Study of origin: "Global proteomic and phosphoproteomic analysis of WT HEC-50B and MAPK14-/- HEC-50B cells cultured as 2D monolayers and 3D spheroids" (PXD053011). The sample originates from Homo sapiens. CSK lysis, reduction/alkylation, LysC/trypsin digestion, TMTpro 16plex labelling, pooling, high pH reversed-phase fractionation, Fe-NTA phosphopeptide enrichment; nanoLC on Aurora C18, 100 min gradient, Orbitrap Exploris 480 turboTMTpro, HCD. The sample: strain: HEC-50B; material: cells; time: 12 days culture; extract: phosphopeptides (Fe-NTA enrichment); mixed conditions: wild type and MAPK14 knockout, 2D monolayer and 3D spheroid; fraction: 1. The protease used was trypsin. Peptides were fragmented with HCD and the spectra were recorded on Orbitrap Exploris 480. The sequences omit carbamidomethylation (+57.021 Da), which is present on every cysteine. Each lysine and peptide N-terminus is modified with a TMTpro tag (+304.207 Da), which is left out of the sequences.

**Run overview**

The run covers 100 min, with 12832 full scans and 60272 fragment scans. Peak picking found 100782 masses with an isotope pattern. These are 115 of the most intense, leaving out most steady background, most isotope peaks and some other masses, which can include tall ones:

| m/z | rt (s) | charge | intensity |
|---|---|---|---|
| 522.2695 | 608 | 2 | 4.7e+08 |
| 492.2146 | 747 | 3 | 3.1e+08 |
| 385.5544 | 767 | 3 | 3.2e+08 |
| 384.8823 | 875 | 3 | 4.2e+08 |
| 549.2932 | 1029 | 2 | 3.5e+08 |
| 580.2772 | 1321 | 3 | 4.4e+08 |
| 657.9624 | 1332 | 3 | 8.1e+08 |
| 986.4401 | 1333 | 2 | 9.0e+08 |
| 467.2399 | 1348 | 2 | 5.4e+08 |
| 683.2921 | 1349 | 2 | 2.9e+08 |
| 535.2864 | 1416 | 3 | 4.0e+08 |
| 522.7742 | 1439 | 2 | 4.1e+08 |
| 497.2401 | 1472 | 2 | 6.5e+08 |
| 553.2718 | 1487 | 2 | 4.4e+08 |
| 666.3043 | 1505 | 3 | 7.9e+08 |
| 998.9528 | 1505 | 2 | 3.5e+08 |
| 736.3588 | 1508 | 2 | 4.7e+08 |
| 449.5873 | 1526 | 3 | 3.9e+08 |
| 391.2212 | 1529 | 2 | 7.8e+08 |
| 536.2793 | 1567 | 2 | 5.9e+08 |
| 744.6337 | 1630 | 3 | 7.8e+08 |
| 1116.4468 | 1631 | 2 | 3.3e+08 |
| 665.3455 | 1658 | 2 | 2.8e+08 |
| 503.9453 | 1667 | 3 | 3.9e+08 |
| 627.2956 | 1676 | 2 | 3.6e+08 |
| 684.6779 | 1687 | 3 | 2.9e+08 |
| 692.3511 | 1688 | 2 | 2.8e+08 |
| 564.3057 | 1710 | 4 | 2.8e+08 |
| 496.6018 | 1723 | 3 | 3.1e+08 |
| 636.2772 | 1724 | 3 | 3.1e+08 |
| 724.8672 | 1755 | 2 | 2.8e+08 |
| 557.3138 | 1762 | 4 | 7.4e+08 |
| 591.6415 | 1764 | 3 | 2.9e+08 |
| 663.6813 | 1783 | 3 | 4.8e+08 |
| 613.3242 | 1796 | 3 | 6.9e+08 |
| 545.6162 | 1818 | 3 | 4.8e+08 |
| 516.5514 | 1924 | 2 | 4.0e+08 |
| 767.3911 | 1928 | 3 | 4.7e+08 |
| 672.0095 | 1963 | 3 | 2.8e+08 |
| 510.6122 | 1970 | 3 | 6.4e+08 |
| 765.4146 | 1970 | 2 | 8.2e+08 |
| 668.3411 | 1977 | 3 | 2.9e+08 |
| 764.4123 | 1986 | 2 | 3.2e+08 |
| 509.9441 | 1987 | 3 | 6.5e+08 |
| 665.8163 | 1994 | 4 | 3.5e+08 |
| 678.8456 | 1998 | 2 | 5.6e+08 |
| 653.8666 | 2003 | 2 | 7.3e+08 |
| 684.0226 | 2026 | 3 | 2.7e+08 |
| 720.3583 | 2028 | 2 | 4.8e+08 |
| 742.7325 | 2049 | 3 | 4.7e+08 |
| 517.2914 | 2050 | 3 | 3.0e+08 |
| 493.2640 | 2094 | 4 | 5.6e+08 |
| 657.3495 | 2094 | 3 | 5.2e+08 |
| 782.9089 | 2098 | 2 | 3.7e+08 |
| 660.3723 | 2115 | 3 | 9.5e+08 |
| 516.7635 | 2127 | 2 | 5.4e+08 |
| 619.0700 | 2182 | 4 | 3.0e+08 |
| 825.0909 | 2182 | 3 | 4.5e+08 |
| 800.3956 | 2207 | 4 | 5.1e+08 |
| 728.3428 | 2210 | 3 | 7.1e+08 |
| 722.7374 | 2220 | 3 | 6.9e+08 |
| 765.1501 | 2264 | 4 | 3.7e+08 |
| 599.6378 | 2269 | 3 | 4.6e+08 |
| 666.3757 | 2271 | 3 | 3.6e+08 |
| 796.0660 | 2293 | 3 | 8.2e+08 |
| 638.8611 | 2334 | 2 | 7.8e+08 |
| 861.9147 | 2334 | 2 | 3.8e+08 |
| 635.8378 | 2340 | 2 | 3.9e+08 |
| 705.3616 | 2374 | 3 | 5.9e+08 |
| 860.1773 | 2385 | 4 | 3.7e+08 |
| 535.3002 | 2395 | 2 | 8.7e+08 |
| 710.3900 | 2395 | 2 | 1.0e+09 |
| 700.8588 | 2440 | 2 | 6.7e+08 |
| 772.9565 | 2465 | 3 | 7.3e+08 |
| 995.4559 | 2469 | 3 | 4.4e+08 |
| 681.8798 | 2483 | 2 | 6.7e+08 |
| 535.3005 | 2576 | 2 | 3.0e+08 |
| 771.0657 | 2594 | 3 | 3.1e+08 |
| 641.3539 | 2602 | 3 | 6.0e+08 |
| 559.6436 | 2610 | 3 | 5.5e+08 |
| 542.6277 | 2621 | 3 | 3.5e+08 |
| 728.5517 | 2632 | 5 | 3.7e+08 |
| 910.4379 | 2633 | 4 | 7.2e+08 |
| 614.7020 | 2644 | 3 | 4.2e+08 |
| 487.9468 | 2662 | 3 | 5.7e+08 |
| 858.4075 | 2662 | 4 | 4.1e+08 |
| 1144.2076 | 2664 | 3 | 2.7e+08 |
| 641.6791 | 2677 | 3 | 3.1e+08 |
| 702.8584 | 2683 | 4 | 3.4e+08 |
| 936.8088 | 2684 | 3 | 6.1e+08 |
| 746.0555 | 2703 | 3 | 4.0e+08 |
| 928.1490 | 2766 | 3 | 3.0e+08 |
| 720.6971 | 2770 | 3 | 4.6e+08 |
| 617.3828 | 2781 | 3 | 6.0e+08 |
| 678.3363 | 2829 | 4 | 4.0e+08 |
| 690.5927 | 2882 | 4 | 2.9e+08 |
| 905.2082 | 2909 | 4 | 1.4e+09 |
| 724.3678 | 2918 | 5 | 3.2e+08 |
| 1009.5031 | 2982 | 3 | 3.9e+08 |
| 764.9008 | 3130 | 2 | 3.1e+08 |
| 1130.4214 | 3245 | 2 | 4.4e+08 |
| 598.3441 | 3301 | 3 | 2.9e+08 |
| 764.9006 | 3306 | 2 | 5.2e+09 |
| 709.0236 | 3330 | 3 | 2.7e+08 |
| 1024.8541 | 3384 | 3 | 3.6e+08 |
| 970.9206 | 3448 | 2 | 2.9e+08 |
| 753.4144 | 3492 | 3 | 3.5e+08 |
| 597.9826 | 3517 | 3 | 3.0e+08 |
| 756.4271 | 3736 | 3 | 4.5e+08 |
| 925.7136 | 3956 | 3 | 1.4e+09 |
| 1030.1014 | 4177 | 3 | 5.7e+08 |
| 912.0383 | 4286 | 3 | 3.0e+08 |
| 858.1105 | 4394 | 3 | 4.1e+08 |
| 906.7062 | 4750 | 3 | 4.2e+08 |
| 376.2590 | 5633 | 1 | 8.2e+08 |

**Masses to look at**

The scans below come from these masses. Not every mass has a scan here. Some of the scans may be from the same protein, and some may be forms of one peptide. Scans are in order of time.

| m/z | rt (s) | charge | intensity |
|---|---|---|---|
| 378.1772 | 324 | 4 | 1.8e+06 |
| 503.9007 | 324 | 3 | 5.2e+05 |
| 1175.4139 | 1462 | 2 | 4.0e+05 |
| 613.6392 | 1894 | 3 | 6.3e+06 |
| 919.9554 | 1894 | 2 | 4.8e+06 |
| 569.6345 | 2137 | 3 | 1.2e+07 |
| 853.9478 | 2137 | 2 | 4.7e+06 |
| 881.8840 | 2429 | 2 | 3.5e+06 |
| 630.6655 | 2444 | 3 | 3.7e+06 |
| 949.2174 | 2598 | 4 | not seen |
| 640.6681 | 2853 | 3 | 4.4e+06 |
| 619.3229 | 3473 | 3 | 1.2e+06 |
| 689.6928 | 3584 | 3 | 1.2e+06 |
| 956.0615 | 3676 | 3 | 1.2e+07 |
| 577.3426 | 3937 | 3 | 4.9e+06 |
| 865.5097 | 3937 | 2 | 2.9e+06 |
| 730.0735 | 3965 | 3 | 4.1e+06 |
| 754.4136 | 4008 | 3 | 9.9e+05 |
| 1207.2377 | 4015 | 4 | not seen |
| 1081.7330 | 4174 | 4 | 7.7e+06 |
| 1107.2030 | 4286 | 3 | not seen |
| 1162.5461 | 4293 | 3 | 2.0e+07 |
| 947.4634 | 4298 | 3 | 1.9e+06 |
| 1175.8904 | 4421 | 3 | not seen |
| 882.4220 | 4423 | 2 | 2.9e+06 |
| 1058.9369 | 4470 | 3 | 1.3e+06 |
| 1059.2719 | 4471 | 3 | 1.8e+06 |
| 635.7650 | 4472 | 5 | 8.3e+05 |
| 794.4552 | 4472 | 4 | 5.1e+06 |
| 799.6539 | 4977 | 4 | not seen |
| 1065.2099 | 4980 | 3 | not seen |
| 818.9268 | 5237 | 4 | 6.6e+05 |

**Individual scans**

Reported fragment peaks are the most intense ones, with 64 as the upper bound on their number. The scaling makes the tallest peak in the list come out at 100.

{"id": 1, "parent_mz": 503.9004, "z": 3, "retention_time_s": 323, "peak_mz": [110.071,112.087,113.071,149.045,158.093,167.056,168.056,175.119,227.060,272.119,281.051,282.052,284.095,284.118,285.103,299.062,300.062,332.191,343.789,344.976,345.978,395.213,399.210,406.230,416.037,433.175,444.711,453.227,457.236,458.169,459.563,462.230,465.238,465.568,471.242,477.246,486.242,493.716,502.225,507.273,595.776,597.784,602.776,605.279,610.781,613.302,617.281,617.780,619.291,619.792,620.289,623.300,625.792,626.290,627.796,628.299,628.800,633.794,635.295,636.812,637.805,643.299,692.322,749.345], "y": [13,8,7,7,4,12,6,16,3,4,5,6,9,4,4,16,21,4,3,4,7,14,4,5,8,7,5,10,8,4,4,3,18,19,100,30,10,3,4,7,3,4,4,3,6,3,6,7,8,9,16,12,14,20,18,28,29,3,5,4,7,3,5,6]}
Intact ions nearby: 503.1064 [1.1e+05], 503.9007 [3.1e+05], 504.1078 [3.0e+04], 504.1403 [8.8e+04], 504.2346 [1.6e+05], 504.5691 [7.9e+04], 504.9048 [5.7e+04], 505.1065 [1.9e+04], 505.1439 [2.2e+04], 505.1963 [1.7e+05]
Peptide call: SDRGS(ph)HSHSR
How sure: very strong, 99%
Annotation:
- y1, 175.119
- y3, 399.210
- y4, 486.242
- y5, 623.300
- b2, 507.273
- b3++, 332.191
- y1-NH3, 158.093
- y6-H3PO4, 692.322
- y7-H3PO4, 749.345
- y8-H3PO4++, 453.227
- b5-H3PO4++, 395.213
- prec-H3PO4+++, 471.242
- immonium H, 110.071
- immonium R-NH3, 112.087

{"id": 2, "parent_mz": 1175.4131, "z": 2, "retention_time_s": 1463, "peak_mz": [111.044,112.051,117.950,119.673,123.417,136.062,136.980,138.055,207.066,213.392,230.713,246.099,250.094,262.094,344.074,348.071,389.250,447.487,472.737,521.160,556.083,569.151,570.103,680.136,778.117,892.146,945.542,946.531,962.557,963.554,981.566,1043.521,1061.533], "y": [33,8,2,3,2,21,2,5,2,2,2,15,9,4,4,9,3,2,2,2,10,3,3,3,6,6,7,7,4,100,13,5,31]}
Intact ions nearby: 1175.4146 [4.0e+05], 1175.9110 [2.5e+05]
Peptide call: not identified

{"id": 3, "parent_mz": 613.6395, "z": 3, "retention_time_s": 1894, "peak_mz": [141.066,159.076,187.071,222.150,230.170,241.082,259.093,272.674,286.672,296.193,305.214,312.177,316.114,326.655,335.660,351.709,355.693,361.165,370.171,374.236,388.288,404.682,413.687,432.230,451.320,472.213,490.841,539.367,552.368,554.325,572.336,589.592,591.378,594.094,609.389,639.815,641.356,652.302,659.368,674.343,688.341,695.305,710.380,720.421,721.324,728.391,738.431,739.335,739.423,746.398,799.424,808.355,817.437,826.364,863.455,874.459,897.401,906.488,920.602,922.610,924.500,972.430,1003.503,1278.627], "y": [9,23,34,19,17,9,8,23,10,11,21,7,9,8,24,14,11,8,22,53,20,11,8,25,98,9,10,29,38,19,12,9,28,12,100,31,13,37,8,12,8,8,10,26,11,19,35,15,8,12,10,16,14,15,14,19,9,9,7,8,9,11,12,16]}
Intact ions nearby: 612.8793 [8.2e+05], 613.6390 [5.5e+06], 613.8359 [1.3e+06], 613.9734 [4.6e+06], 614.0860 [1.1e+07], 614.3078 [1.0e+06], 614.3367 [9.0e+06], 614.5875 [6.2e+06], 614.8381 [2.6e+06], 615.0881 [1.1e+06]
Peptide call: S(ph)PTSSAGEEGTK
How sure: very strong, 99%
Annotation:
- y1, 451.320
- y2, 552.368
- y3, 609.389
- y4, 738.431
- y6, 924.500
- b1, 472.213
- b7, 972.430
- y3-H2O, 591.378
- y3-H2O++, 296.193
- y4-H2O, 720.421
- y6-H2O, 906.488
- b3-H3PO4, 572.336
- b3-H2O, 652.302
- b4-H3PO4, 659.368
- b4-H2O, 739.335
- b5-H3PO4, 746.398
- b5-H2O, 826.364
- b6-H3PO4, 817.437
- b6-H2O, 897.401
- b7-H3PO4, 874.459
- b8-H3PO4, 1003.503
- internal-SA-H2O, 141.066
- internal-SA, 159.076
- internal-GE, 187.071
- internal-EE-H2O, 241.082
- internal-EE, 259.093
- internal-GEE, 316.114
- tag ion, 305.214

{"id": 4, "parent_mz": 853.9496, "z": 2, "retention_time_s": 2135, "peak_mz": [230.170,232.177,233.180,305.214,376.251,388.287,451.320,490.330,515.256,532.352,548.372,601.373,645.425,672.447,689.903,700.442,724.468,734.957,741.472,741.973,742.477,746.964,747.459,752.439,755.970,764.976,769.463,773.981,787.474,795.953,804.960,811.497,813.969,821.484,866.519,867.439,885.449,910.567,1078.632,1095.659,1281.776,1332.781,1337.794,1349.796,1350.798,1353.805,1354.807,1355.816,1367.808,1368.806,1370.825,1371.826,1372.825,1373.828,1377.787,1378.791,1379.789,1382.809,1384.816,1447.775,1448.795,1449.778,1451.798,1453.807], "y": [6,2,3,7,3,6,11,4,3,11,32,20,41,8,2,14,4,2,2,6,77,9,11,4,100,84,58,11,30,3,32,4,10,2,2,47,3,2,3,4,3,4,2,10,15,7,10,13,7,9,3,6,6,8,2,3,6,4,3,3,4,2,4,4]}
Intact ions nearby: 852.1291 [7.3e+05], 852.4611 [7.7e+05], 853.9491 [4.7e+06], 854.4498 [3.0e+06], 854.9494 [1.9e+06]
Peptide call: ARS(ph)VS(ph)PPPK
How sure: very strong, 99%
Annotation:
- y1, 451.320
- y2, 548.372
- y3, 645.425
- y4, 742.477
- b1, 376.251
- b2, 532.352
- y4-H2O, 724.468
- y5-H3PO4, 811.497
- y6-H3PO4, 910.567
- b3-H3PO4, 601.373
- b4-H3PO4, 700.442
- b5-H3PO4, 867.439
- prec-H3PO4++, 804.960
- tag ion, 305.214

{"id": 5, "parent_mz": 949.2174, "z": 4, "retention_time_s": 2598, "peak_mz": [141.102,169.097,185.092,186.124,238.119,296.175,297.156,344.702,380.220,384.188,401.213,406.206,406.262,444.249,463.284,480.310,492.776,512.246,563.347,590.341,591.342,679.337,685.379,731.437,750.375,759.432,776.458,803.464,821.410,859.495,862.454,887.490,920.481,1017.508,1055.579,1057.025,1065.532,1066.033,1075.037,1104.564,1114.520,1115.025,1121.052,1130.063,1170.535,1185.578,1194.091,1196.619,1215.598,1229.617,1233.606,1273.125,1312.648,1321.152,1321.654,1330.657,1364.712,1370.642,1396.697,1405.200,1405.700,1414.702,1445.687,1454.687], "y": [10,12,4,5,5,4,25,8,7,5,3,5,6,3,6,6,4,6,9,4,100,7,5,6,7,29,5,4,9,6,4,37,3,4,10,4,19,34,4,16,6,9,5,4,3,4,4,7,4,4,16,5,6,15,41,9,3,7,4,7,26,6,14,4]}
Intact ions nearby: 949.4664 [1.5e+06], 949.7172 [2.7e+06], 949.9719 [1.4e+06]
Peptide call: TGQPAQPAPSAQQPPRPPAS(ph)PDEPSVAASSVGSSR
How sure: strong, 90%
Annotation:
- y4, 406.206
- y7, 679.337
- y8, 750.375
- y9, 821.410
- y10, 920.481
- y12, 1104.564
- y13, 1233.606
- y15, 1445.687
- y22++, 1114.520
- b1, 406.262
- b2, 463.284
- b3, 591.342
- b5, 759.432
- b6, 887.490
- b8, 1055.579
- y13-H2O, 1215.598
- y22-H3PO4++, 1065.532
- y27-H3PO4++, 1321.152
- y29-H3PO4++, 1405.200
- a3, 563.347
- a5, 731.437
- a6, 859.495
- internal-PA-CO, 141.102
- internal-PA, 169.097
- internal-PS, 185.092
- internal-QPA, 297.156
- internal-PSAQ, 384.188
- internal-PSAQQ, 512.246
- y22-H3PO4++ 13C, 1066.033
- y22++ 13C, 1115.025
- y27-H3PO4++ 13C, 1321.654

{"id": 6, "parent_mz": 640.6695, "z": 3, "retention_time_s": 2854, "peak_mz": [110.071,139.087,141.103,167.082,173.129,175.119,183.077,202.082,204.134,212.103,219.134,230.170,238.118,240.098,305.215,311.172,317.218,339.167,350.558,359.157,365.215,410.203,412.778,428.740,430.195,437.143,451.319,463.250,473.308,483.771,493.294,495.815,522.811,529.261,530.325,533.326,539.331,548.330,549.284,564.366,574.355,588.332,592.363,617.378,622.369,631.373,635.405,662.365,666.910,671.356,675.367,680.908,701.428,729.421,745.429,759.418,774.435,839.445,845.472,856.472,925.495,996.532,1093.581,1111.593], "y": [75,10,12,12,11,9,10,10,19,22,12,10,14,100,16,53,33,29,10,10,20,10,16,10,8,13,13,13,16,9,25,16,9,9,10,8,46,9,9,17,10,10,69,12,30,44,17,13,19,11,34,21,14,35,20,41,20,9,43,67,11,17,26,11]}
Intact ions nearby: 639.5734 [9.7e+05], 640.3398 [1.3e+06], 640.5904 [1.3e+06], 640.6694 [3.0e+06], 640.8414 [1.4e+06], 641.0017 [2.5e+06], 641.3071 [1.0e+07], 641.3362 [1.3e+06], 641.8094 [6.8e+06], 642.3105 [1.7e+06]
Peptide call: KSPS(ph)SPSVENSI
How sure: moderate, 65%
Could also be: KSPSS(ph)PSVENSI [very weak, 20%]
Same sequence; the site is what is uncertain.
Annotation under the best match:
- y2, 219.134
- b2++, 412.778
- b4-H3PO4++, 495.815
- b5-H3PO4++, 539.331
- b7-H3PO4++, 631.373
- b7-H2O++, 671.356
- b8-H3PO4++, 680.908
- b9-H3PO4++, 745.429
- tag ion, 305.215

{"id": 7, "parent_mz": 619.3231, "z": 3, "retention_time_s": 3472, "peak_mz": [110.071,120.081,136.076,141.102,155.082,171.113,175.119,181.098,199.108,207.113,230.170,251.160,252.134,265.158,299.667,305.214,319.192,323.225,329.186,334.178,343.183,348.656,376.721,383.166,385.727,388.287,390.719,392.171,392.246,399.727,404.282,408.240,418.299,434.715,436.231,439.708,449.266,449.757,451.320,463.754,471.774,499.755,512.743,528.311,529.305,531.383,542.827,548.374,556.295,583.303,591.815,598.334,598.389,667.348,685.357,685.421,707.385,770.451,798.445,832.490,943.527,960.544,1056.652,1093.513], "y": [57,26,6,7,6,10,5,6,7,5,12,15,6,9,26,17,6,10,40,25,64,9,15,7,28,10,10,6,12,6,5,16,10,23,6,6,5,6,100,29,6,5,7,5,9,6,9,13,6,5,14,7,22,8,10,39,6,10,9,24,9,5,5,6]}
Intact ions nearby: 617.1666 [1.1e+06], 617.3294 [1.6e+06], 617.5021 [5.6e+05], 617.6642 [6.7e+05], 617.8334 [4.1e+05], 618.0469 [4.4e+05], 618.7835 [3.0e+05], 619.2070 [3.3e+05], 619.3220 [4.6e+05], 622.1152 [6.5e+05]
Peptide call: SHS(ph)SIQFSFK
How sure: very strong, 98%
Annotation:
- y1, 451.320
- y2, 598.389
- y3, 685.421
- y4, 832.490
- y5, 960.544
- b1, 392.246
- b2, 529.305
- b2++, 265.158
- b3++, 348.656
- b4++, 392.171
- b6++, 512.743
- y5-NH3, 943.527
- y5-H2O++, 471.774
- y6-H2O++, 528.311
- b3-H3PO4++, 299.667
- b4-H3PO4, 685.357
- b4-H3PO4++, 343.183
- b4-H2O++, 383.166
- b5-H3PO4, 798.445
- b5-H3PO4++, 399.727
- b5-H2O++, 439.708
- b6-H3PO4++, 463.754
- immonium H, 110.071
- immonium F, 120.081
- tag ion, 305.214

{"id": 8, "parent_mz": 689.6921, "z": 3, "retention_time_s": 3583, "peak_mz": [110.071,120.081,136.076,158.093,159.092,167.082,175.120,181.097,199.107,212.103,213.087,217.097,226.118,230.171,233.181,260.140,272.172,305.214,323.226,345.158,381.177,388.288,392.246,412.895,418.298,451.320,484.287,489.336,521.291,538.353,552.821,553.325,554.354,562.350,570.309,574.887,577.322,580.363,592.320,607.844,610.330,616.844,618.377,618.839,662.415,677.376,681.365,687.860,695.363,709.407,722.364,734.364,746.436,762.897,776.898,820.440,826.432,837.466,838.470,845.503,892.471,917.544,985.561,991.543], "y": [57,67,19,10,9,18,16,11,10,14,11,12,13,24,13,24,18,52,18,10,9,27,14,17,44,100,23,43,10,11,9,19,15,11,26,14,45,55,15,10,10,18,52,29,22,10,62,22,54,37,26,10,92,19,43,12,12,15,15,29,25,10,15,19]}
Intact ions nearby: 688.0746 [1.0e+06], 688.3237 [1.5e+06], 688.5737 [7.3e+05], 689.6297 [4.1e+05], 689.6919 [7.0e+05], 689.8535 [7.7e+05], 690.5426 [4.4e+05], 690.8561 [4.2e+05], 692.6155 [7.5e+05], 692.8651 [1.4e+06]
Peptide call: IAEQVAS(ph)FQEEK
How sure: very strong, 99%
Annotation:
- y1, 451.320
- y2, 580.363
- y3, 709.407
- y4, 837.466
- b1, 418.298
- b2, 489.336
- b3, 618.377
- b4, 746.436
- b5, 845.503
- y2-H2O, 562.350
- y4-NH3, 820.440
- b7-H3PO4, 985.561
- immonium F, 120.081
- tag ion, 305.214
- y4 13C, 838.470

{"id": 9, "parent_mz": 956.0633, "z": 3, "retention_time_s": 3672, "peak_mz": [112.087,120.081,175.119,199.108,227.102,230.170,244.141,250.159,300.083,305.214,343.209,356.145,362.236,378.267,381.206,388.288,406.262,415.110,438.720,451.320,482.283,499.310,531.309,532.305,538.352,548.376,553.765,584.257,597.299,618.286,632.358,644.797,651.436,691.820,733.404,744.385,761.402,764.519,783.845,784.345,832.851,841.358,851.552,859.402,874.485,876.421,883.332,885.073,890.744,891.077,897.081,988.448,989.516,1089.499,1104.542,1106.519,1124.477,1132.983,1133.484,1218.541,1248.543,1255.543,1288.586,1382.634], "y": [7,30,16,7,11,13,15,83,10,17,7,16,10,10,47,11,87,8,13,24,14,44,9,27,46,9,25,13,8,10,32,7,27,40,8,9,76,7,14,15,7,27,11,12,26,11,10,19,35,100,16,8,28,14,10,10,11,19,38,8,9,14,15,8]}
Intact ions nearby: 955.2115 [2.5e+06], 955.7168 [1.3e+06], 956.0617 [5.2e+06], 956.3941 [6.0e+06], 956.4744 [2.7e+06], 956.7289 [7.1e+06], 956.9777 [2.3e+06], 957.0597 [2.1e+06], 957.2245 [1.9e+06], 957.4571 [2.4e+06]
Peptide call: TPEELDDS(ph)DFETEDFDVRS(ph)R
How sure: very strong, 99%
Annotation:
- y1, 175.119
- b1, 406.262
- b3, 632.358
- b4, 761.402
- b5, 874.485
- b6, 989.516
- b7, 1104.542
- y2-H3PO4, 244.141
- y4-H3PO4, 499.310
- y4-H3PO4++, 250.159
- y6-H3PO4++, 381.206
- y7-H3PO4++, 438.720
- y9-H3PO4, 1106.519
- y9-H3PO4++, 553.765
- y10-H3PO4++, 618.286
- y11-H3PO4, 1382.634
- y11-H3PO4++, 691.820
- b9-H3PO4, 1288.586
- a1, 378.267
- a4, 733.404
- internal-PE-CO, 199.108
- internal-PE, 227.102
- internal-PEE, 356.145
- internal-PEELD, 584.257
- immonium R-NH3, 112.087
- immonium F, 120.081
- tag ion, 305.214

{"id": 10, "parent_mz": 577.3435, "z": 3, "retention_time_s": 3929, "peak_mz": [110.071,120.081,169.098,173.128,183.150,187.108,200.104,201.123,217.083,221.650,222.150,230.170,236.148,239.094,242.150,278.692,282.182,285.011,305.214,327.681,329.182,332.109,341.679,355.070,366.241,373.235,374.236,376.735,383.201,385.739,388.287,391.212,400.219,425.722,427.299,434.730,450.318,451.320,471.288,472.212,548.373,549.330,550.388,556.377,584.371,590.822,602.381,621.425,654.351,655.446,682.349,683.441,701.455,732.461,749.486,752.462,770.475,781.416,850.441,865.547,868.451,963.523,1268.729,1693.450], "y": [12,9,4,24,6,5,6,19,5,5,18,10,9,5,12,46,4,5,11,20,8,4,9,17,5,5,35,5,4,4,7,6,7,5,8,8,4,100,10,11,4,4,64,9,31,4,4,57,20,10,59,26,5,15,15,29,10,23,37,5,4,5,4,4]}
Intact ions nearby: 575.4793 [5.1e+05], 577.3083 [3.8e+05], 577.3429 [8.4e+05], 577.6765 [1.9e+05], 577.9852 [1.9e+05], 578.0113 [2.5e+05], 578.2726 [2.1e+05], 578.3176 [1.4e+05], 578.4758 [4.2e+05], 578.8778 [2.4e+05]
Peptide call: S(ph)PLVSLQAVK
How sure: very strong, 99%
Annotation:
- y1, 451.320
- y2, 550.388
- y3, 621.425
- y4, 749.486
- b1, 472.212
- b3, 682.349
- b4, 781.416
- b5, 868.451
- y4-NH3, 732.461
- b2-H3PO4, 471.288
- b3-H3PO4, 584.371
- b4-H3PO4, 683.441
- b5-H3PO4, 770.475
- b5-H2O, 850.441
- b6-H2O, 963.523
- a3, 654.351
- internal-VS-H2O, 169.098
- internal-SL-CO, 173.128
- internal-VS, 187.108
- internal-QA, 200.104
- internal-SL, 201.123
- internal-LQ, 242.150
- internal-SLQ, 329.182
- internal-SLQA, 400.219
- tag ion, 305.214

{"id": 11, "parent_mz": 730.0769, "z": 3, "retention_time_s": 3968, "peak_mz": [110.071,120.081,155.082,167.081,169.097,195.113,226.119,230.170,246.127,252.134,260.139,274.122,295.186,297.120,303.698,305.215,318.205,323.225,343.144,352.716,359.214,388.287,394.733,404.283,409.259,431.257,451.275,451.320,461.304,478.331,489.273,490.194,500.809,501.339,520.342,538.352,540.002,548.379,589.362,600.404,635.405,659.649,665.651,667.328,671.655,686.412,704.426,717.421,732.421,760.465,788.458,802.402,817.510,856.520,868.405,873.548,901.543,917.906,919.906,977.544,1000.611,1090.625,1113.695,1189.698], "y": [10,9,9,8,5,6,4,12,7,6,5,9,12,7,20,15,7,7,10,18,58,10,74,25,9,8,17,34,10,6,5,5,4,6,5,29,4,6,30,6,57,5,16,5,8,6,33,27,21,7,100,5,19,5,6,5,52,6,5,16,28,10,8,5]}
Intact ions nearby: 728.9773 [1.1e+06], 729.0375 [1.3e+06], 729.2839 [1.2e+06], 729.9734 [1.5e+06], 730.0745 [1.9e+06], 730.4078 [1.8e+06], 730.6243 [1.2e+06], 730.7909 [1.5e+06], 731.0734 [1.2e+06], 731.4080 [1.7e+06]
Peptide call: VGQQAIVLCIS(ph)PSK
How sure: very strong, 99%
Annotation:
- y1, 451.320
- y2, 538.352
- y3, 635.405
- y3++, 318.205
- y4, 802.402
- b1, 404.283
- b2, 461.304
- b3, 589.362
- b4, 717.421
- b5, 788.458
- b6, 901.543
- b7, 1000.611
- b8, 1113.695
- y2-H2O, 520.342
- y4-H3PO4, 704.426
- y4-H3PO4++, 352.716
- y5-H3PO4, 817.510
- y5-H3PO4++, 409.259
- y6-H3PO4, 977.544
- y6-H3PO4++, 489.273
- y7-H3PO4, 1090.625
- y8-H3PO4, 1189.698
- a5, 760.465
- a6, 873.548
- internal-LC-CO, 246.127
- internal-LC, 274.122
- tag ion, 305.215

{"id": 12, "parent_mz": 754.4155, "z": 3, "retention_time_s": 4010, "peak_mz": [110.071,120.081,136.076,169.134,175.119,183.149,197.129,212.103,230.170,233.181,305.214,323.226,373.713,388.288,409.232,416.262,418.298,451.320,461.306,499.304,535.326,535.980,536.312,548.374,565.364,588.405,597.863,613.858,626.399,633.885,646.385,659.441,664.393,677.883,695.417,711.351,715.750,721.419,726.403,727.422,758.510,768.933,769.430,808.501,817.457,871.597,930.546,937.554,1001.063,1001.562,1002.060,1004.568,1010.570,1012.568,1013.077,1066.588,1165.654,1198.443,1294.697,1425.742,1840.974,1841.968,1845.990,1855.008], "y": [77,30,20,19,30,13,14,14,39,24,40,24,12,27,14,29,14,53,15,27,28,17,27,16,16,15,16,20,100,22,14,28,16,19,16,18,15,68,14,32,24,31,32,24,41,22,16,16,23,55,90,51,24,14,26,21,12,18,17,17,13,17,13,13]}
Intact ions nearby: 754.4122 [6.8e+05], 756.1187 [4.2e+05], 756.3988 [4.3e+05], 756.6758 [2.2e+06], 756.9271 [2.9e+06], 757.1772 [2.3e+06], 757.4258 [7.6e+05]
Peptide call: KMEVEELS(ph)PLALGR at M+1
How sure: very strong, 99%
Annotation:
- y1, 175.119
- y4, 416.262
- y6, 626.399
- b3++, 499.304
- b6++, 677.883
- y7-H3PO4, 695.417
- y8-H3PO4, 808.501
- y9-H3PO4, 937.554
- y10-H3PO4, 1066.588
- y11-H3PO4, 1165.654
- y12-H3PO4, 1294.697
- y13-H3PO4, 1425.742
- b8-H3PO4++, 768.933
- b9-H3PO4++, 817.457
- prec-H3PO4+++, 721.419
- tag ion, 305.214
- b8-H3PO4++ 13C, 769.430

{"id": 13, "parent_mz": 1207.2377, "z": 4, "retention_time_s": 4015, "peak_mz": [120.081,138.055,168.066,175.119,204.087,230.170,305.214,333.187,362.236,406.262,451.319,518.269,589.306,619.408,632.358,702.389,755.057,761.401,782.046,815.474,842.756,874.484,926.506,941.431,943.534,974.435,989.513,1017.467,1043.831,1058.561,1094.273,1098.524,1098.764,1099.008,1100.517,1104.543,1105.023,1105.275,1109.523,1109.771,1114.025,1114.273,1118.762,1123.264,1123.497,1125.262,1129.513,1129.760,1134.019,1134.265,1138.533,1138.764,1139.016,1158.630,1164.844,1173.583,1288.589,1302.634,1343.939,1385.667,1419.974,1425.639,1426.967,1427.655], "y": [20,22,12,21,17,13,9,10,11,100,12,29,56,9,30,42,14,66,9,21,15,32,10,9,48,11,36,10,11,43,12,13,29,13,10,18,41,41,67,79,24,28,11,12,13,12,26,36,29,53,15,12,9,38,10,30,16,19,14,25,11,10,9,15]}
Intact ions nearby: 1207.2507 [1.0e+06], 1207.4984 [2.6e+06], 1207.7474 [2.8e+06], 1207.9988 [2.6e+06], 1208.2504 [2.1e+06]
Peptide call: TPEELDDS(ph)DFETEDFDVRS(ph)RTS(ph)VQT(ph)EDDQLIAGQSAR
How sure: very weak, 25%
Could also be: TPEELDDS(ph)DFETEDFDVRSRT(ph)S(ph)VQT(ph)EDDQLIAGQSAR [very weak, 10%]; TPEELDDS(ph)DFETEDFDVRS(ph)RT(ph)SVQT(ph)EDDQLIAGQSAR [very weak, 10%]; TPEELDDS(ph)DFET(ph)EDFDVRSRTS(ph)VQT(ph)EDDQLIAGQSAR [very weak, 10%]
Same sequence; the site is what is uncertain.
Annotation under the best match:
- y1, 175.119
- y3, 333.187
- y5, 518.269
- y6, 589.306
- y7, 702.389
- y8, 815.474
- y9, 943.534
- y10, 1058.561
- y11, 1173.583
- y12, 1302.634
- b1, 406.262
- b3, 632.358
- b4, 761.401
- b5, 874.484
- b6, 989.513
- b7, 1104.543
- y9-NH3, 926.506
- y13-H3PO4, 1385.667
- b9-H3PO4, 1288.589
- immonium F, 120.081
- tag ion, 305.214

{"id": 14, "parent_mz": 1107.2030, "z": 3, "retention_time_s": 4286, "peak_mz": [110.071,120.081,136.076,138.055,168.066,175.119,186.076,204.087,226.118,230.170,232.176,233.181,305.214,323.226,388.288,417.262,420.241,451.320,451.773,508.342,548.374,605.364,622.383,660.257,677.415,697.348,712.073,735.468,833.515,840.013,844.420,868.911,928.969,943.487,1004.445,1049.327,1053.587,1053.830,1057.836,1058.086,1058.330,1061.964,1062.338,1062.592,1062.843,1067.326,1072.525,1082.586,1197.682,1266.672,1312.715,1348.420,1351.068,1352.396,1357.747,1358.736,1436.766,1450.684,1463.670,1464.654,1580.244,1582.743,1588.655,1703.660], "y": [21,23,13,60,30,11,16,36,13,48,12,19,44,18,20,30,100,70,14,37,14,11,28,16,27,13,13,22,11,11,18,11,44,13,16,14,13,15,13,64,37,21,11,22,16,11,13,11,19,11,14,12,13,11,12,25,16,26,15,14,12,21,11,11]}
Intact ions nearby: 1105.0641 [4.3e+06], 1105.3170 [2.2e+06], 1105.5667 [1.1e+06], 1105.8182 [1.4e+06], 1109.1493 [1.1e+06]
Peptide call: N(deam)GYGFVEFEDSRDADDAVYELNGK
How sure: very strong, 99%
Annotation:
- y1, 451.320
- y2, 508.342
- y3, 622.383
- y4, 735.468
- y8, 1197.682
- y9, 1312.715
- y14++, 928.969
- y23++, 1450.684
- b1, 420.241
- b4, 697.348
- b5, 844.420
- b6, 943.487
- b7, 1072.525
- b10, 1463.670
- b15++, 1004.445
- b16++, 1061.964
- y3-NH3, 605.364
- immonium F, 120.081
- immonium Y, 136.076
- tag ion, 305.214

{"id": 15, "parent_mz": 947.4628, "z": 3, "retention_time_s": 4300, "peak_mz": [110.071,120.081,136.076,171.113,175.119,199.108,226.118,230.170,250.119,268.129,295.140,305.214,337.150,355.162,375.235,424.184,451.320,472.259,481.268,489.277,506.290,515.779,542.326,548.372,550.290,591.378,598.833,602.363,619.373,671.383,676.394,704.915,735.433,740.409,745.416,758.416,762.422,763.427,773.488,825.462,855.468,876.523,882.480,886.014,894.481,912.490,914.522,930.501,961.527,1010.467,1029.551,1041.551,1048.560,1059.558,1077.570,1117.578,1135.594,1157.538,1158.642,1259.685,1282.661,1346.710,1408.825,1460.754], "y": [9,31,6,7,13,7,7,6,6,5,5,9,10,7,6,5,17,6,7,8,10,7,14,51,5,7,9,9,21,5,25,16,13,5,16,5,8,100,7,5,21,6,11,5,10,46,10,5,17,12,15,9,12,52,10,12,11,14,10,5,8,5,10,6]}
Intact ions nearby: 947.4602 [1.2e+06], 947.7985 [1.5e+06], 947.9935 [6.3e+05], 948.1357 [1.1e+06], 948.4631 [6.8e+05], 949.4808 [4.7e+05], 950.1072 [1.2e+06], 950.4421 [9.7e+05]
Peptide call: GSGLGSPTSSFNSTVFGPSS(ph)LNSLR
How sure: strong, 90%
Could also be: GSGLGSPTSSFNSTVFGPS(ph)SLNSLR [very weak, 10%]
Same sequence; the site is what is uncertain.
Annotation under the best match:
- y1, 175.119
- y3, 375.235
- y4, 489.277
- y5, 602.363
- y9, 1010.467
- y10, 1157.538
- b3, 506.290
- b4, 619.373
- b5, 676.394
- b6, 763.427
- b8, 961.527
- b9, 1048.560
- b10, 1135.594
- b11, 1282.661
- y6-H3PO4, 671.383
- y7-H3PO4, 758.416
- y8-H3PO4, 855.468
- y9-H3PO4, 912.490
- y10-H3PO4, 1059.558
- y12-H3PO4, 1259.685
- y13-H3PO4, 1346.710
- y14-H3PO4, 1460.754
- b6-H2O, 745.416
- b10-H2O, 1117.578
- a4, 591.378
- a6, 735.433
- internal-GL, 171.113
- internal-PT, 199.108
- immonium F, 120.081
- tag ion, 305.214

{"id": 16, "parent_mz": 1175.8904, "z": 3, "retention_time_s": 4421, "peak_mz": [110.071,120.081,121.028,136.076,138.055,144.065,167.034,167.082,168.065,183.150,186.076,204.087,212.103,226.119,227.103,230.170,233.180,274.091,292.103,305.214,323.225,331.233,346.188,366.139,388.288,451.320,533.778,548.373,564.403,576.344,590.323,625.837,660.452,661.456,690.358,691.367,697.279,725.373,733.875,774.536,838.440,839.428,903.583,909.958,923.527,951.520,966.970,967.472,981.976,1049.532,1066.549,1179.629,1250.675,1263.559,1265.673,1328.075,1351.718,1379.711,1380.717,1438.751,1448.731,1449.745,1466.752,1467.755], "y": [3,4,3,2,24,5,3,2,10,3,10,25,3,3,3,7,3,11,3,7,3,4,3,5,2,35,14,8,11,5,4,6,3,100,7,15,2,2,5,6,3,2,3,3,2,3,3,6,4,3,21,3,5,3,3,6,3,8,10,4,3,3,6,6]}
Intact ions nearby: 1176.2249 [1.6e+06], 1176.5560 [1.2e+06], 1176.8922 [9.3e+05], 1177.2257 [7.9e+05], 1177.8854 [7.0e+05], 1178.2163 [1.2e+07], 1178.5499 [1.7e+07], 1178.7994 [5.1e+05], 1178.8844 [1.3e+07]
Peptide call: RDDFLDLAESPNAS(ph)DTECSDEIPLK
How sure: strong, 85%
Could also be: RDDFLDLAESPNASDT(ph)ECSDEIPLK [very weak, 10%]
Same sequence; the site is what is uncertain.
Annotation under the best match:
- y1, 451.320
- y2, 564.403
- y3, 661.456
- y3++, 331.233
- y4, 774.536
- y5, 903.583
- y8, 1265.673
- b2, 576.344
- b3, 691.367
- b3++, 346.188
- b4, 838.440
- b5, 951.520
- b6, 1066.549
- b6++, 533.778
- b7, 1179.629
- b7++, 590.323
- b8, 1250.675
- b8++, 625.837
- b9, 1379.711
- b9++, 690.358
- b10, 1466.752
- b10++, 733.875
- b12++, 839.428
- b6-NH3, 1049.532
- b10-H2O, 1448.731
- b15-H3PO4++, 966.970
- a5, 923.527
- a9, 1351.718
- a10, 1438.751
- internal-PN, 212.103
- immonium F, 120.081
- tag ion, 305.214
- b15-H3PO4++ 13C, 967.472
- b9 13C, 1380.717
- b10-H2O 13C, 1449.745
- b10 13C, 1467.755

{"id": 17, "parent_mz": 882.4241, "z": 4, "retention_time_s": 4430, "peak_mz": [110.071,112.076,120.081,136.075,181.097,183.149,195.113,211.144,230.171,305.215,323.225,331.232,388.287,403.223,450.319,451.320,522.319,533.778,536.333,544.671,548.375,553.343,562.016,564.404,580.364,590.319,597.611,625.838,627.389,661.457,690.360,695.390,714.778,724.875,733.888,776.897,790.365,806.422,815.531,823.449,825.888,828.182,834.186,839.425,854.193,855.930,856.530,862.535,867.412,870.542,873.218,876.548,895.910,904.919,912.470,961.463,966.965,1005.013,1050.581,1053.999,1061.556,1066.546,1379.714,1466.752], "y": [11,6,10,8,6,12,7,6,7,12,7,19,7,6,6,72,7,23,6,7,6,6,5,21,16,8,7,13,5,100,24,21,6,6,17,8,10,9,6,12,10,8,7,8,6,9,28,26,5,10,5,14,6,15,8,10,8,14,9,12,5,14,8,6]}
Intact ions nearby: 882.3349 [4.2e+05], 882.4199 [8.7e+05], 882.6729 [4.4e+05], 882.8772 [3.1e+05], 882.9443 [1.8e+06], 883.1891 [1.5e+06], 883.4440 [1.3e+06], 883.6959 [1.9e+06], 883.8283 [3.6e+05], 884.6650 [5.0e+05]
Peptide call: RDDFLDLAESPNAS(ph)DTECSDEIPLK at M+1
How sure: moderate, 65%
Could also be: RDDFLDLAESPNASDTECS(ph)DEIPLK at M+1 [very weak, 10%]; RDDFLDLAES(ph)PNASDTECSDEIPLK at M+1 [very weak, 5%]; RDDFLDLAESPNASDT(ph)ECSDEIPLK at M+1 [very weak, 5%]
Same sequence; the site is what is uncertain.
Annotation under the best match:
- y1, 451.320
- y2, 564.404
- y3, 661.457
- y3++, 331.232
- b6, 1066.546
- b6++, 533.778
- b7++, 590.319
- b8++, 625.838
- b9, 1379.714
- b9++, 690.360
- b10, 1466.752
- b12++, 839.425
- b10-H2O++, 724.875
- b15-H3PO4++, 966.965
- internal-IP-CO, 183.149
- internal-IP, 211.144
- immonium F, 120.081
- tag ion, 305.215

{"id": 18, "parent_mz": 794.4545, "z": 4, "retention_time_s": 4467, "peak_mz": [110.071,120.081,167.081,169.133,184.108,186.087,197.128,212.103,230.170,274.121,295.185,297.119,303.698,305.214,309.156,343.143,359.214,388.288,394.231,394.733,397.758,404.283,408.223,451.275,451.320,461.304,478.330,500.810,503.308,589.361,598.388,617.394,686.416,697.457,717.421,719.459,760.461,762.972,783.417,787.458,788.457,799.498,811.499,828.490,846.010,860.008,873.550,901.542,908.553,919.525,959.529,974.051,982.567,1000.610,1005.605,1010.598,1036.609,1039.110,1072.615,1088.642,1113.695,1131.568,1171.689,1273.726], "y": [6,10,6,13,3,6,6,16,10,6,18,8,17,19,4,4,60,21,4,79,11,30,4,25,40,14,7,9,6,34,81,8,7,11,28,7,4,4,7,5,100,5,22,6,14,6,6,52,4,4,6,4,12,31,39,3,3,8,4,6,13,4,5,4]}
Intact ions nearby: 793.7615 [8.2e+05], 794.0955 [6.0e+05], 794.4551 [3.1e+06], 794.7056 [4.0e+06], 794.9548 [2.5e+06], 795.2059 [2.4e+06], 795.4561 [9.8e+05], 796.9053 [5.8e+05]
Compared with scan 11, the neutral mass is about 986.58 Da heavier. Shared peaks include that scan's b2, b3, b4, b5, b6, b7, b8 and y1. Shifted by that mass, divided by the ion's charge: that scan's y3++ to 811.499 (y9++ here).
Peptide call: VGQQAIVLCIS(ph)PSKPNPVFK
How sure: very strong, 99%
Annotation:
- y1, 451.320
- y2, 598.388
- y3, 697.457
- y4++, 397.758
- y5, 908.553
- y6, 1005.605
- y6++, 503.308
- y7++, 719.459
- y8++, 762.972
- y9++, 811.499
- b1, 404.283
- b2, 461.304
- b3, 589.361
- b4, 717.421
- b5, 788.457
- b6, 901.542
- b7, 1000.610
- b8, 1113.695
- b9, 1273.726
- y10-H3PO4++, 846.010
- y12-H3PO4++, 982.567
- y13-H3PO4++, 1039.110
- y14-H3PO4++, 1088.642
- b14-H3PO4++, 1036.609
- a5, 760.461
- a6, 873.550
- internal-PV-CO, 169.133
- internal-PN-CO, 184.108
- internal-GQ, 186.087
- internal-PV, 197.128
- internal-PN, 212.103
- internal-LC, 274.121
- internal-PNP, 309.156
- internal-PNPV, 408.223
- internal-PSK, 617.394
- internal-PSKPN, 828.490
- immonium F, 120.081
- tag ion, 305.214

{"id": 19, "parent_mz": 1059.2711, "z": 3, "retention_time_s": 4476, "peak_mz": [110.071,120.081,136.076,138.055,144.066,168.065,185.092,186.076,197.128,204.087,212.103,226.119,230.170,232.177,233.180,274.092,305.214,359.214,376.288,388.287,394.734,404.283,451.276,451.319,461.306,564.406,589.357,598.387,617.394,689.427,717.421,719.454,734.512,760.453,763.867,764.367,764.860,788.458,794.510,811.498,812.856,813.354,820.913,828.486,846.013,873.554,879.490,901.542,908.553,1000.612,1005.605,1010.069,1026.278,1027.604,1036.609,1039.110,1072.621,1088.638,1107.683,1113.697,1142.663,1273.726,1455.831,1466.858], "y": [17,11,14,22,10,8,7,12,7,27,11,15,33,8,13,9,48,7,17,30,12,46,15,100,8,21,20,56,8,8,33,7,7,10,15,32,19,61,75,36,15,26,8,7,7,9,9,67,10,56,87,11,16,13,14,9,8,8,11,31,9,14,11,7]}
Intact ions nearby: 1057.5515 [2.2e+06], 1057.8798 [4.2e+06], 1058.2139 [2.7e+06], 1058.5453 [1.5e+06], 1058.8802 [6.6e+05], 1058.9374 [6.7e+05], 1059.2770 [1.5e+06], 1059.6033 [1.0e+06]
Peptide call: VGQQAIVLCIS(ph)PSKPNPVFK at M+1
How sure: very strong, 98%
Annotation:
- y1, 451.319
- y2, 598.387
- y4, 794.510
- y5, 908.553
- y6, 1005.605
- y7++, 719.454
- y9++, 811.498
- b1, 404.283
- b2, 461.306
- b3, 589.357
- b4, 717.421
- b5, 788.458
- b6, 901.542
- b7, 1000.612
- b8, 1113.697
- b9, 1273.726
- y10-H3PO4++, 846.013
- y13-H3PO4++, 1039.110
- y14-H3PO4++, 1088.638
- b11-H3PO4, 1455.831
- b14-H3PO4++, 1036.609
- a1, 376.288
- a4, 689.427
- prec-H3PO4+++, 1026.278
- internal-PS, 185.092
- internal-PV, 197.128
- internal-PN, 212.103
- internal-PSK, 617.394
- internal-PSKPN, 828.486
- immonium F, 120.081
- tag ion, 305.214

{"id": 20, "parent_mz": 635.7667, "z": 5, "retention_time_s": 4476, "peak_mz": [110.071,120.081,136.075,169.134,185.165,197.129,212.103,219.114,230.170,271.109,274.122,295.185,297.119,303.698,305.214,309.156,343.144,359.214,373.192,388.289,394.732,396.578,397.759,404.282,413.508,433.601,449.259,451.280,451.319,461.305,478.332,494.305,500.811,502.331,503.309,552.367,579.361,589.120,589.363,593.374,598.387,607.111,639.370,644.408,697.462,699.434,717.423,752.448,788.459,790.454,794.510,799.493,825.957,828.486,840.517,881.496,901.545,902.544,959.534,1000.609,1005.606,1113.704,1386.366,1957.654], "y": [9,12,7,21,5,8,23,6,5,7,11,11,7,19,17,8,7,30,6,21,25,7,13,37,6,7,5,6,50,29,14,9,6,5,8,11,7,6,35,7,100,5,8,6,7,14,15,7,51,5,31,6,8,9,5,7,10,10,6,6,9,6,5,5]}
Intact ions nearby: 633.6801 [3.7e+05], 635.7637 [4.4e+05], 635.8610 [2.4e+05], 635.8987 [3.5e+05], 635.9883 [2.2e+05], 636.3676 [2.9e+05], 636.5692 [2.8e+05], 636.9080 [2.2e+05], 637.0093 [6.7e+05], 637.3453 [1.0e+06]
The same neutral mass as scan 18, at another charge and at about the same time. Shared peaks include scan 18's b7, b8, y1, y2, y3, y4++, y6 and y6++.
Peptide call: VGQQAIVLCIS(ph)PSKPNPVFK
How sure: strong, 85%
Could also be: VGQQAIVLCISPS(ph)KPNPVFK [very weak, 10%]
Same sequence; the site is what is uncertain.
Annotation under the best match:
- y1, 451.319
- y2, 598.387
- y3, 697.462
- y4, 794.510
- y4++, 397.759
- y6, 1005.606
- y6++, 503.309
- b1, 404.282
- b2, 461.305
- b3, 589.363
- b4, 717.423
- b5, 788.459
- b6, 901.545
- b7, 1000.609
- b8, 1113.704
- y11-H3PO4++, 902.544
- internal-PV-CO, 169.134
- internal-PV, 197.129
- internal-PN, 212.103
- internal-LC, 274.122
- internal-PNP, 309.156
- internal-VLC, 373.192
- internal-KPN, 644.408
- internal-PSKPN, 828.486
- immonium F, 120.081
- tag ion, 305.214

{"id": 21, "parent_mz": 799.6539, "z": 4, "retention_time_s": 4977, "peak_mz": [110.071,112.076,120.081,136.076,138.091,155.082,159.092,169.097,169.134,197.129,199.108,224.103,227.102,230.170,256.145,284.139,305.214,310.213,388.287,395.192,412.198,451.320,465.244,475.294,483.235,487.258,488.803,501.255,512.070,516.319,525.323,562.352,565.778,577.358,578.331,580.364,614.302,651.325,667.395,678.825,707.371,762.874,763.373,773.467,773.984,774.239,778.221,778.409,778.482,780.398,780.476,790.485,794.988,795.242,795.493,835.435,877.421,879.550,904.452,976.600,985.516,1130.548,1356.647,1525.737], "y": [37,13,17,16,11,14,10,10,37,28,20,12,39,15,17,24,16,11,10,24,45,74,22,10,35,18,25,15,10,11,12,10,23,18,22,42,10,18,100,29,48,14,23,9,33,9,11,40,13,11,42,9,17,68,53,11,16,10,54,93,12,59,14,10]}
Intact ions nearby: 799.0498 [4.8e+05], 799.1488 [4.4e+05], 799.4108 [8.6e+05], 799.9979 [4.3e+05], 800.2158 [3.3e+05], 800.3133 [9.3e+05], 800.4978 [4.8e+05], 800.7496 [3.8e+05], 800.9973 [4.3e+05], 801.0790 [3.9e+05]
Peptide call: CLEAGS(ph)PEPEPAPWQ(deam)ALPVLSEK at M+1
How sure: weak, 60%
Could also be: CLEAGS(ph)PEPEPAPWQALPVLSEK at M+2 [very weak, 25%]
Either deamidation, or the instrument picked a heavier isotope.
Annotation under the best match:
- y1, 451.320
- y2, 580.364
- y3, 667.395
- y4, 780.476
- y5, 879.550
- y6, 976.600
- y6++, 488.803
- b1, 465.244
- b2, 578.331
- b3, 707.371
- b4, 778.409
- b5, 835.435
- y2-H2O, 562.352
- b6-H3PO4, 904.452
- b8-H3PO4, 1130.548
- b10-H3PO4, 1356.647
- internal-PA, 169.097
- internal-PV-CO, 169.134
- internal-PV, 197.129
- internal-PE-CO, 199.108
- internal-PE, 227.102
- internal-PW-CO, 256.145
- internal-PW, 284.139
- internal-LPV, 310.213
- internal-PEPA, 395.192
- immonium W, 159.092
- tag ion, 305.214

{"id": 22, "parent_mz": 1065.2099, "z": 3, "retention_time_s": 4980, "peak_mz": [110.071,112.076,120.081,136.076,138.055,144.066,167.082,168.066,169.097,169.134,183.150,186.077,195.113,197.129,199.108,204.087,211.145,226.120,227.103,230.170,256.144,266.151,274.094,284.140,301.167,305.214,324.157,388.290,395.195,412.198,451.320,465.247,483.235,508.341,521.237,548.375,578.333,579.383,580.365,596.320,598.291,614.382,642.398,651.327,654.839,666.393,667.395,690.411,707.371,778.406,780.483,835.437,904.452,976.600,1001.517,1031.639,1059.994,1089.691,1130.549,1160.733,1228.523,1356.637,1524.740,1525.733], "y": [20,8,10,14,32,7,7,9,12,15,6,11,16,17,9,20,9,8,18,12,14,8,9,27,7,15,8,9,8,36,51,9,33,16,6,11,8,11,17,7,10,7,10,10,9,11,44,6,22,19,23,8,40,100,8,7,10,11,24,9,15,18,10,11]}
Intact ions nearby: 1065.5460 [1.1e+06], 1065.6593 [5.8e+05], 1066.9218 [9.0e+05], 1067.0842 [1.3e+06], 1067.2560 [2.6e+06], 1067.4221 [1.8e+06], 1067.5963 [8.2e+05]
Peptide call: CLEAGS(ph)PEPEPAPWQALPVLSEK
How sure: very strong, 99%
Annotation:
- y1, 451.320
- y2, 580.365
- y3, 667.395
- y4, 780.483
- y6, 976.600
- y7, 1089.691
- y8, 1160.733
- b1, 465.247
- b2, 578.333
- b3, 707.371
- b4, 778.406
- b5, 835.437
- b8, 1228.523
- b6-H3PO4, 904.452
- b7-H3PO4, 1001.517
- b8-H3PO4, 1130.549
- b10-H3PO4, 1356.637
- b12-H3PO4, 1524.740
- internal-PA, 169.097
- internal-PV-CO, 169.134
- internal-LP-CO, 183.150
- internal-PV, 197.129
- internal-PE-CO, 199.108
- internal-LP, 211.145
- internal-PE, 227.103
- internal-PW-CO, 256.144
- internal-PAP, 266.151
- internal-PW, 284.140
- internal-PEP, 324.157
- internal-PEPA, 395.195
- internal-PWQ, 412.198
- internal-APWQ, 483.235
- internal-PWQAL, 596.320
- internal-PAPWQA, 651.327
- tag ion, 305.214
- b12-H3PO4 13C, 1525.733

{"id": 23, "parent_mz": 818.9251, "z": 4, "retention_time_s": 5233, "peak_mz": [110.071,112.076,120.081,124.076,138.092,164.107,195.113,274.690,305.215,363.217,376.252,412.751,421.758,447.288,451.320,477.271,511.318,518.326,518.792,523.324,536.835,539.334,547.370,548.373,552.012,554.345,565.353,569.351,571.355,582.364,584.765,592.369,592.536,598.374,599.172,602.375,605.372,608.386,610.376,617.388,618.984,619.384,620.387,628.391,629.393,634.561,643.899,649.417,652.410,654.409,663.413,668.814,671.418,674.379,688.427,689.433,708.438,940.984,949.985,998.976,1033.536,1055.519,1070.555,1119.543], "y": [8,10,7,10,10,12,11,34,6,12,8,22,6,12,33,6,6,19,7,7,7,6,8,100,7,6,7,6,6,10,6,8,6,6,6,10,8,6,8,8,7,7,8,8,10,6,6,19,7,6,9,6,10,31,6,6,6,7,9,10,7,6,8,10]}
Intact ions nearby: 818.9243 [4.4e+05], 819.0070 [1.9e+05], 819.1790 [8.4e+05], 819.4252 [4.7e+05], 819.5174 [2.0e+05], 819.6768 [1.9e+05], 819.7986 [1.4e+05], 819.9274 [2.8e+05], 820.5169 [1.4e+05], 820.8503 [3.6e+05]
Peptide call: AAASS(ph)PVTTLTQTMHDLAGLGSETPK
How sure: weak, 60%
Could also be: AAAS(ph)SPVTTLTQTMHDLAGLGSETPK [very weak, 20%]
Same sequence; the site is what is uncertain.
Annotation under the best match:
- y1, 451.320
- y2, 548.373
- y2++, 274.690
- y3, 649.417
- b1, 376.252
- b2, 447.288
- b3, 518.326
- b16++, 998.976
- b17++, 1055.519
- b19++, 1119.543
- b5-H3PO4, 674.379
- b16-H3PO4++, 949.985
- b19-H3PO4++, 1070.555
- immonium H, 110.071
- tag ion, 305.215

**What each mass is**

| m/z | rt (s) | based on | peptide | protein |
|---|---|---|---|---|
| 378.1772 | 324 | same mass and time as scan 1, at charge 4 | SDRGS(ph)HSHSR | SRSF6 |
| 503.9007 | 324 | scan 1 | SDRGS(ph)HSHSR | SRSF6 |
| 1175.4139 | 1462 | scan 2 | not assigned | - |
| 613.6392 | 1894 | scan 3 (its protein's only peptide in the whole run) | S(ph)PTSSAGEEGTK | MTCL2 (rests on one peptide) |
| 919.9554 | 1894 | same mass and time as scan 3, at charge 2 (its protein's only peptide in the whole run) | S(ph)PTSSAGEEGTK | MTCL2 (rests on one peptide) |
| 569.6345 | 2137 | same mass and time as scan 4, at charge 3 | ARS(ph)VS(ph)PPPK | SRSF6 |
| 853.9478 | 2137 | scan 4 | ARS(ph)VS(ph)PPPK | SRSF6 |
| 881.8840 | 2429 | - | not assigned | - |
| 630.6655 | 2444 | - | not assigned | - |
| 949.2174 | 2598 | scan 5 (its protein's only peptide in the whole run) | TGQPAQPAPSAQQPPRPPAS(ph)PDEPSVAASSVGSSR | MTCL2 (rests on one peptide) |
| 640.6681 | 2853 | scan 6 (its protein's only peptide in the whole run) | KSPS(ph)SPSVENSI (site uncertain) | IPCEF1 (or a close relative) (rests on one peptide) |
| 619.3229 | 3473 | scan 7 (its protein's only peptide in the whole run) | SHS(ph)SIQFSFK | DOP1A (rests on one peptide) |
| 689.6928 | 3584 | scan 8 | IAEQVAS(ph)FQEEK | CTNNA1 |
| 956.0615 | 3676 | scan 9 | TPEELDDS(ph)DFETEDFDVRS(ph)R | CTNNA1 |
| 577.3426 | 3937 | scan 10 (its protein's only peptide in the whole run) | S(ph)PLVSLQAVK | HPS5 (rests on one peptide) |
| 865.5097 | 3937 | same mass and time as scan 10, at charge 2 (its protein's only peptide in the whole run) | S(ph)PLVSLQAVK | HPS5 (rests on one peptide) |
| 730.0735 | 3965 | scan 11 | VGQQAIVLCIS(ph)PSK | NRF1 |
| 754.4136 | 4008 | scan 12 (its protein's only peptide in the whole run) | KMEVEELS(ph)PLALGR at M+1 | CDC25B (rests on one peptide) |
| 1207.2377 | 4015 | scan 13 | TPEELDDS(ph)DFETEDFDVRS(ph)RTS(ph)VQT(ph)EDDQLIAGQSAR (only a guess) | CTNNA1, if the peptide is right |
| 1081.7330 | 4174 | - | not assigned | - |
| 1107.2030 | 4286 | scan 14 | N(deam)GYGFVEFEDSRDADDAVYELNGK | SRSF6 |
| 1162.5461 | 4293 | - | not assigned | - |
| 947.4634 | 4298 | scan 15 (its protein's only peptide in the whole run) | GSGLGSPTSSFNSTVFGPSS(ph)LNSLR (site uncertain) | FOXO3 (rests on one peptide) |
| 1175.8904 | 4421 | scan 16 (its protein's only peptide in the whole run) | RDDFLDLAESPNAS(ph)DTECSDEIPLK (site uncertain) | GRAMD4 (rests on one peptide) |
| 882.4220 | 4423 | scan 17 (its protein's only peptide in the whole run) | RDDFLDLAESPNAS(ph)DTECSDEIPLK at M+1 (site uncertain) | GRAMD4 (rests on one peptide) |
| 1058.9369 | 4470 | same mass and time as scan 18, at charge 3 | VGQQAIVLCIS(ph)PSKPNPVFK | NRF1 |
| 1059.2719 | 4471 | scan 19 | VGQQAIVLCIS(ph)PSKPNPVFK at M+1 | NRF1 |
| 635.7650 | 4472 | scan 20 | VGQQAIVLCIS(ph)PSKPNPVFK (site uncertain) | NRF1 |
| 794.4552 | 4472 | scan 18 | VGQQAIVLCIS(ph)PSKPNPVFK | NRF1 |
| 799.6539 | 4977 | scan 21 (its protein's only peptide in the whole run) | CLEAGS(ph)PEPEPAPWQ(deam)ALPVLSEK at M+1 (uncertain) | ADAT3 (rests on one peptide) |
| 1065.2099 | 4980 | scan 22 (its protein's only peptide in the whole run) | CLEAGS(ph)PEPEPAPWQALPVLSEK | ADAT3 (rests on one peptide) |
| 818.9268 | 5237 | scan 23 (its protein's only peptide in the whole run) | AAASS(ph)PVTTLTQTMHDLAGLGSETPK (uncertain) | CDC25B, if the peptide is right (rests on one peptide) |

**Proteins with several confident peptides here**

- Scans 1, 4 and 14: 3 peptides of Serine/arginine-rich splicing factor 6 (SRSF6, Q13247). These scans cover residues 35-58, 253-262 and 312-320 of its 344 residues.
- Scans 3 and 5: 2 peptides of Microtubule cross-linking factor 2 (MTCL2, O94964). These scans cover residues 156-190 and 1541-1552 of its 1661 residues.
- Scans 8 and 9: 2 peptides of Catenin alpha-1 (CTNNA1, P35221). These scans cover residues 634-653 and 684-695 of its 906 residues. Scan 13 may belong here too.
- Scans 11, 18, 19 and 20: 2 peptides of Nuclear respiratory factor 1 (NRF1, Q16656). These scans cover residues 126-145 of its 503 residues.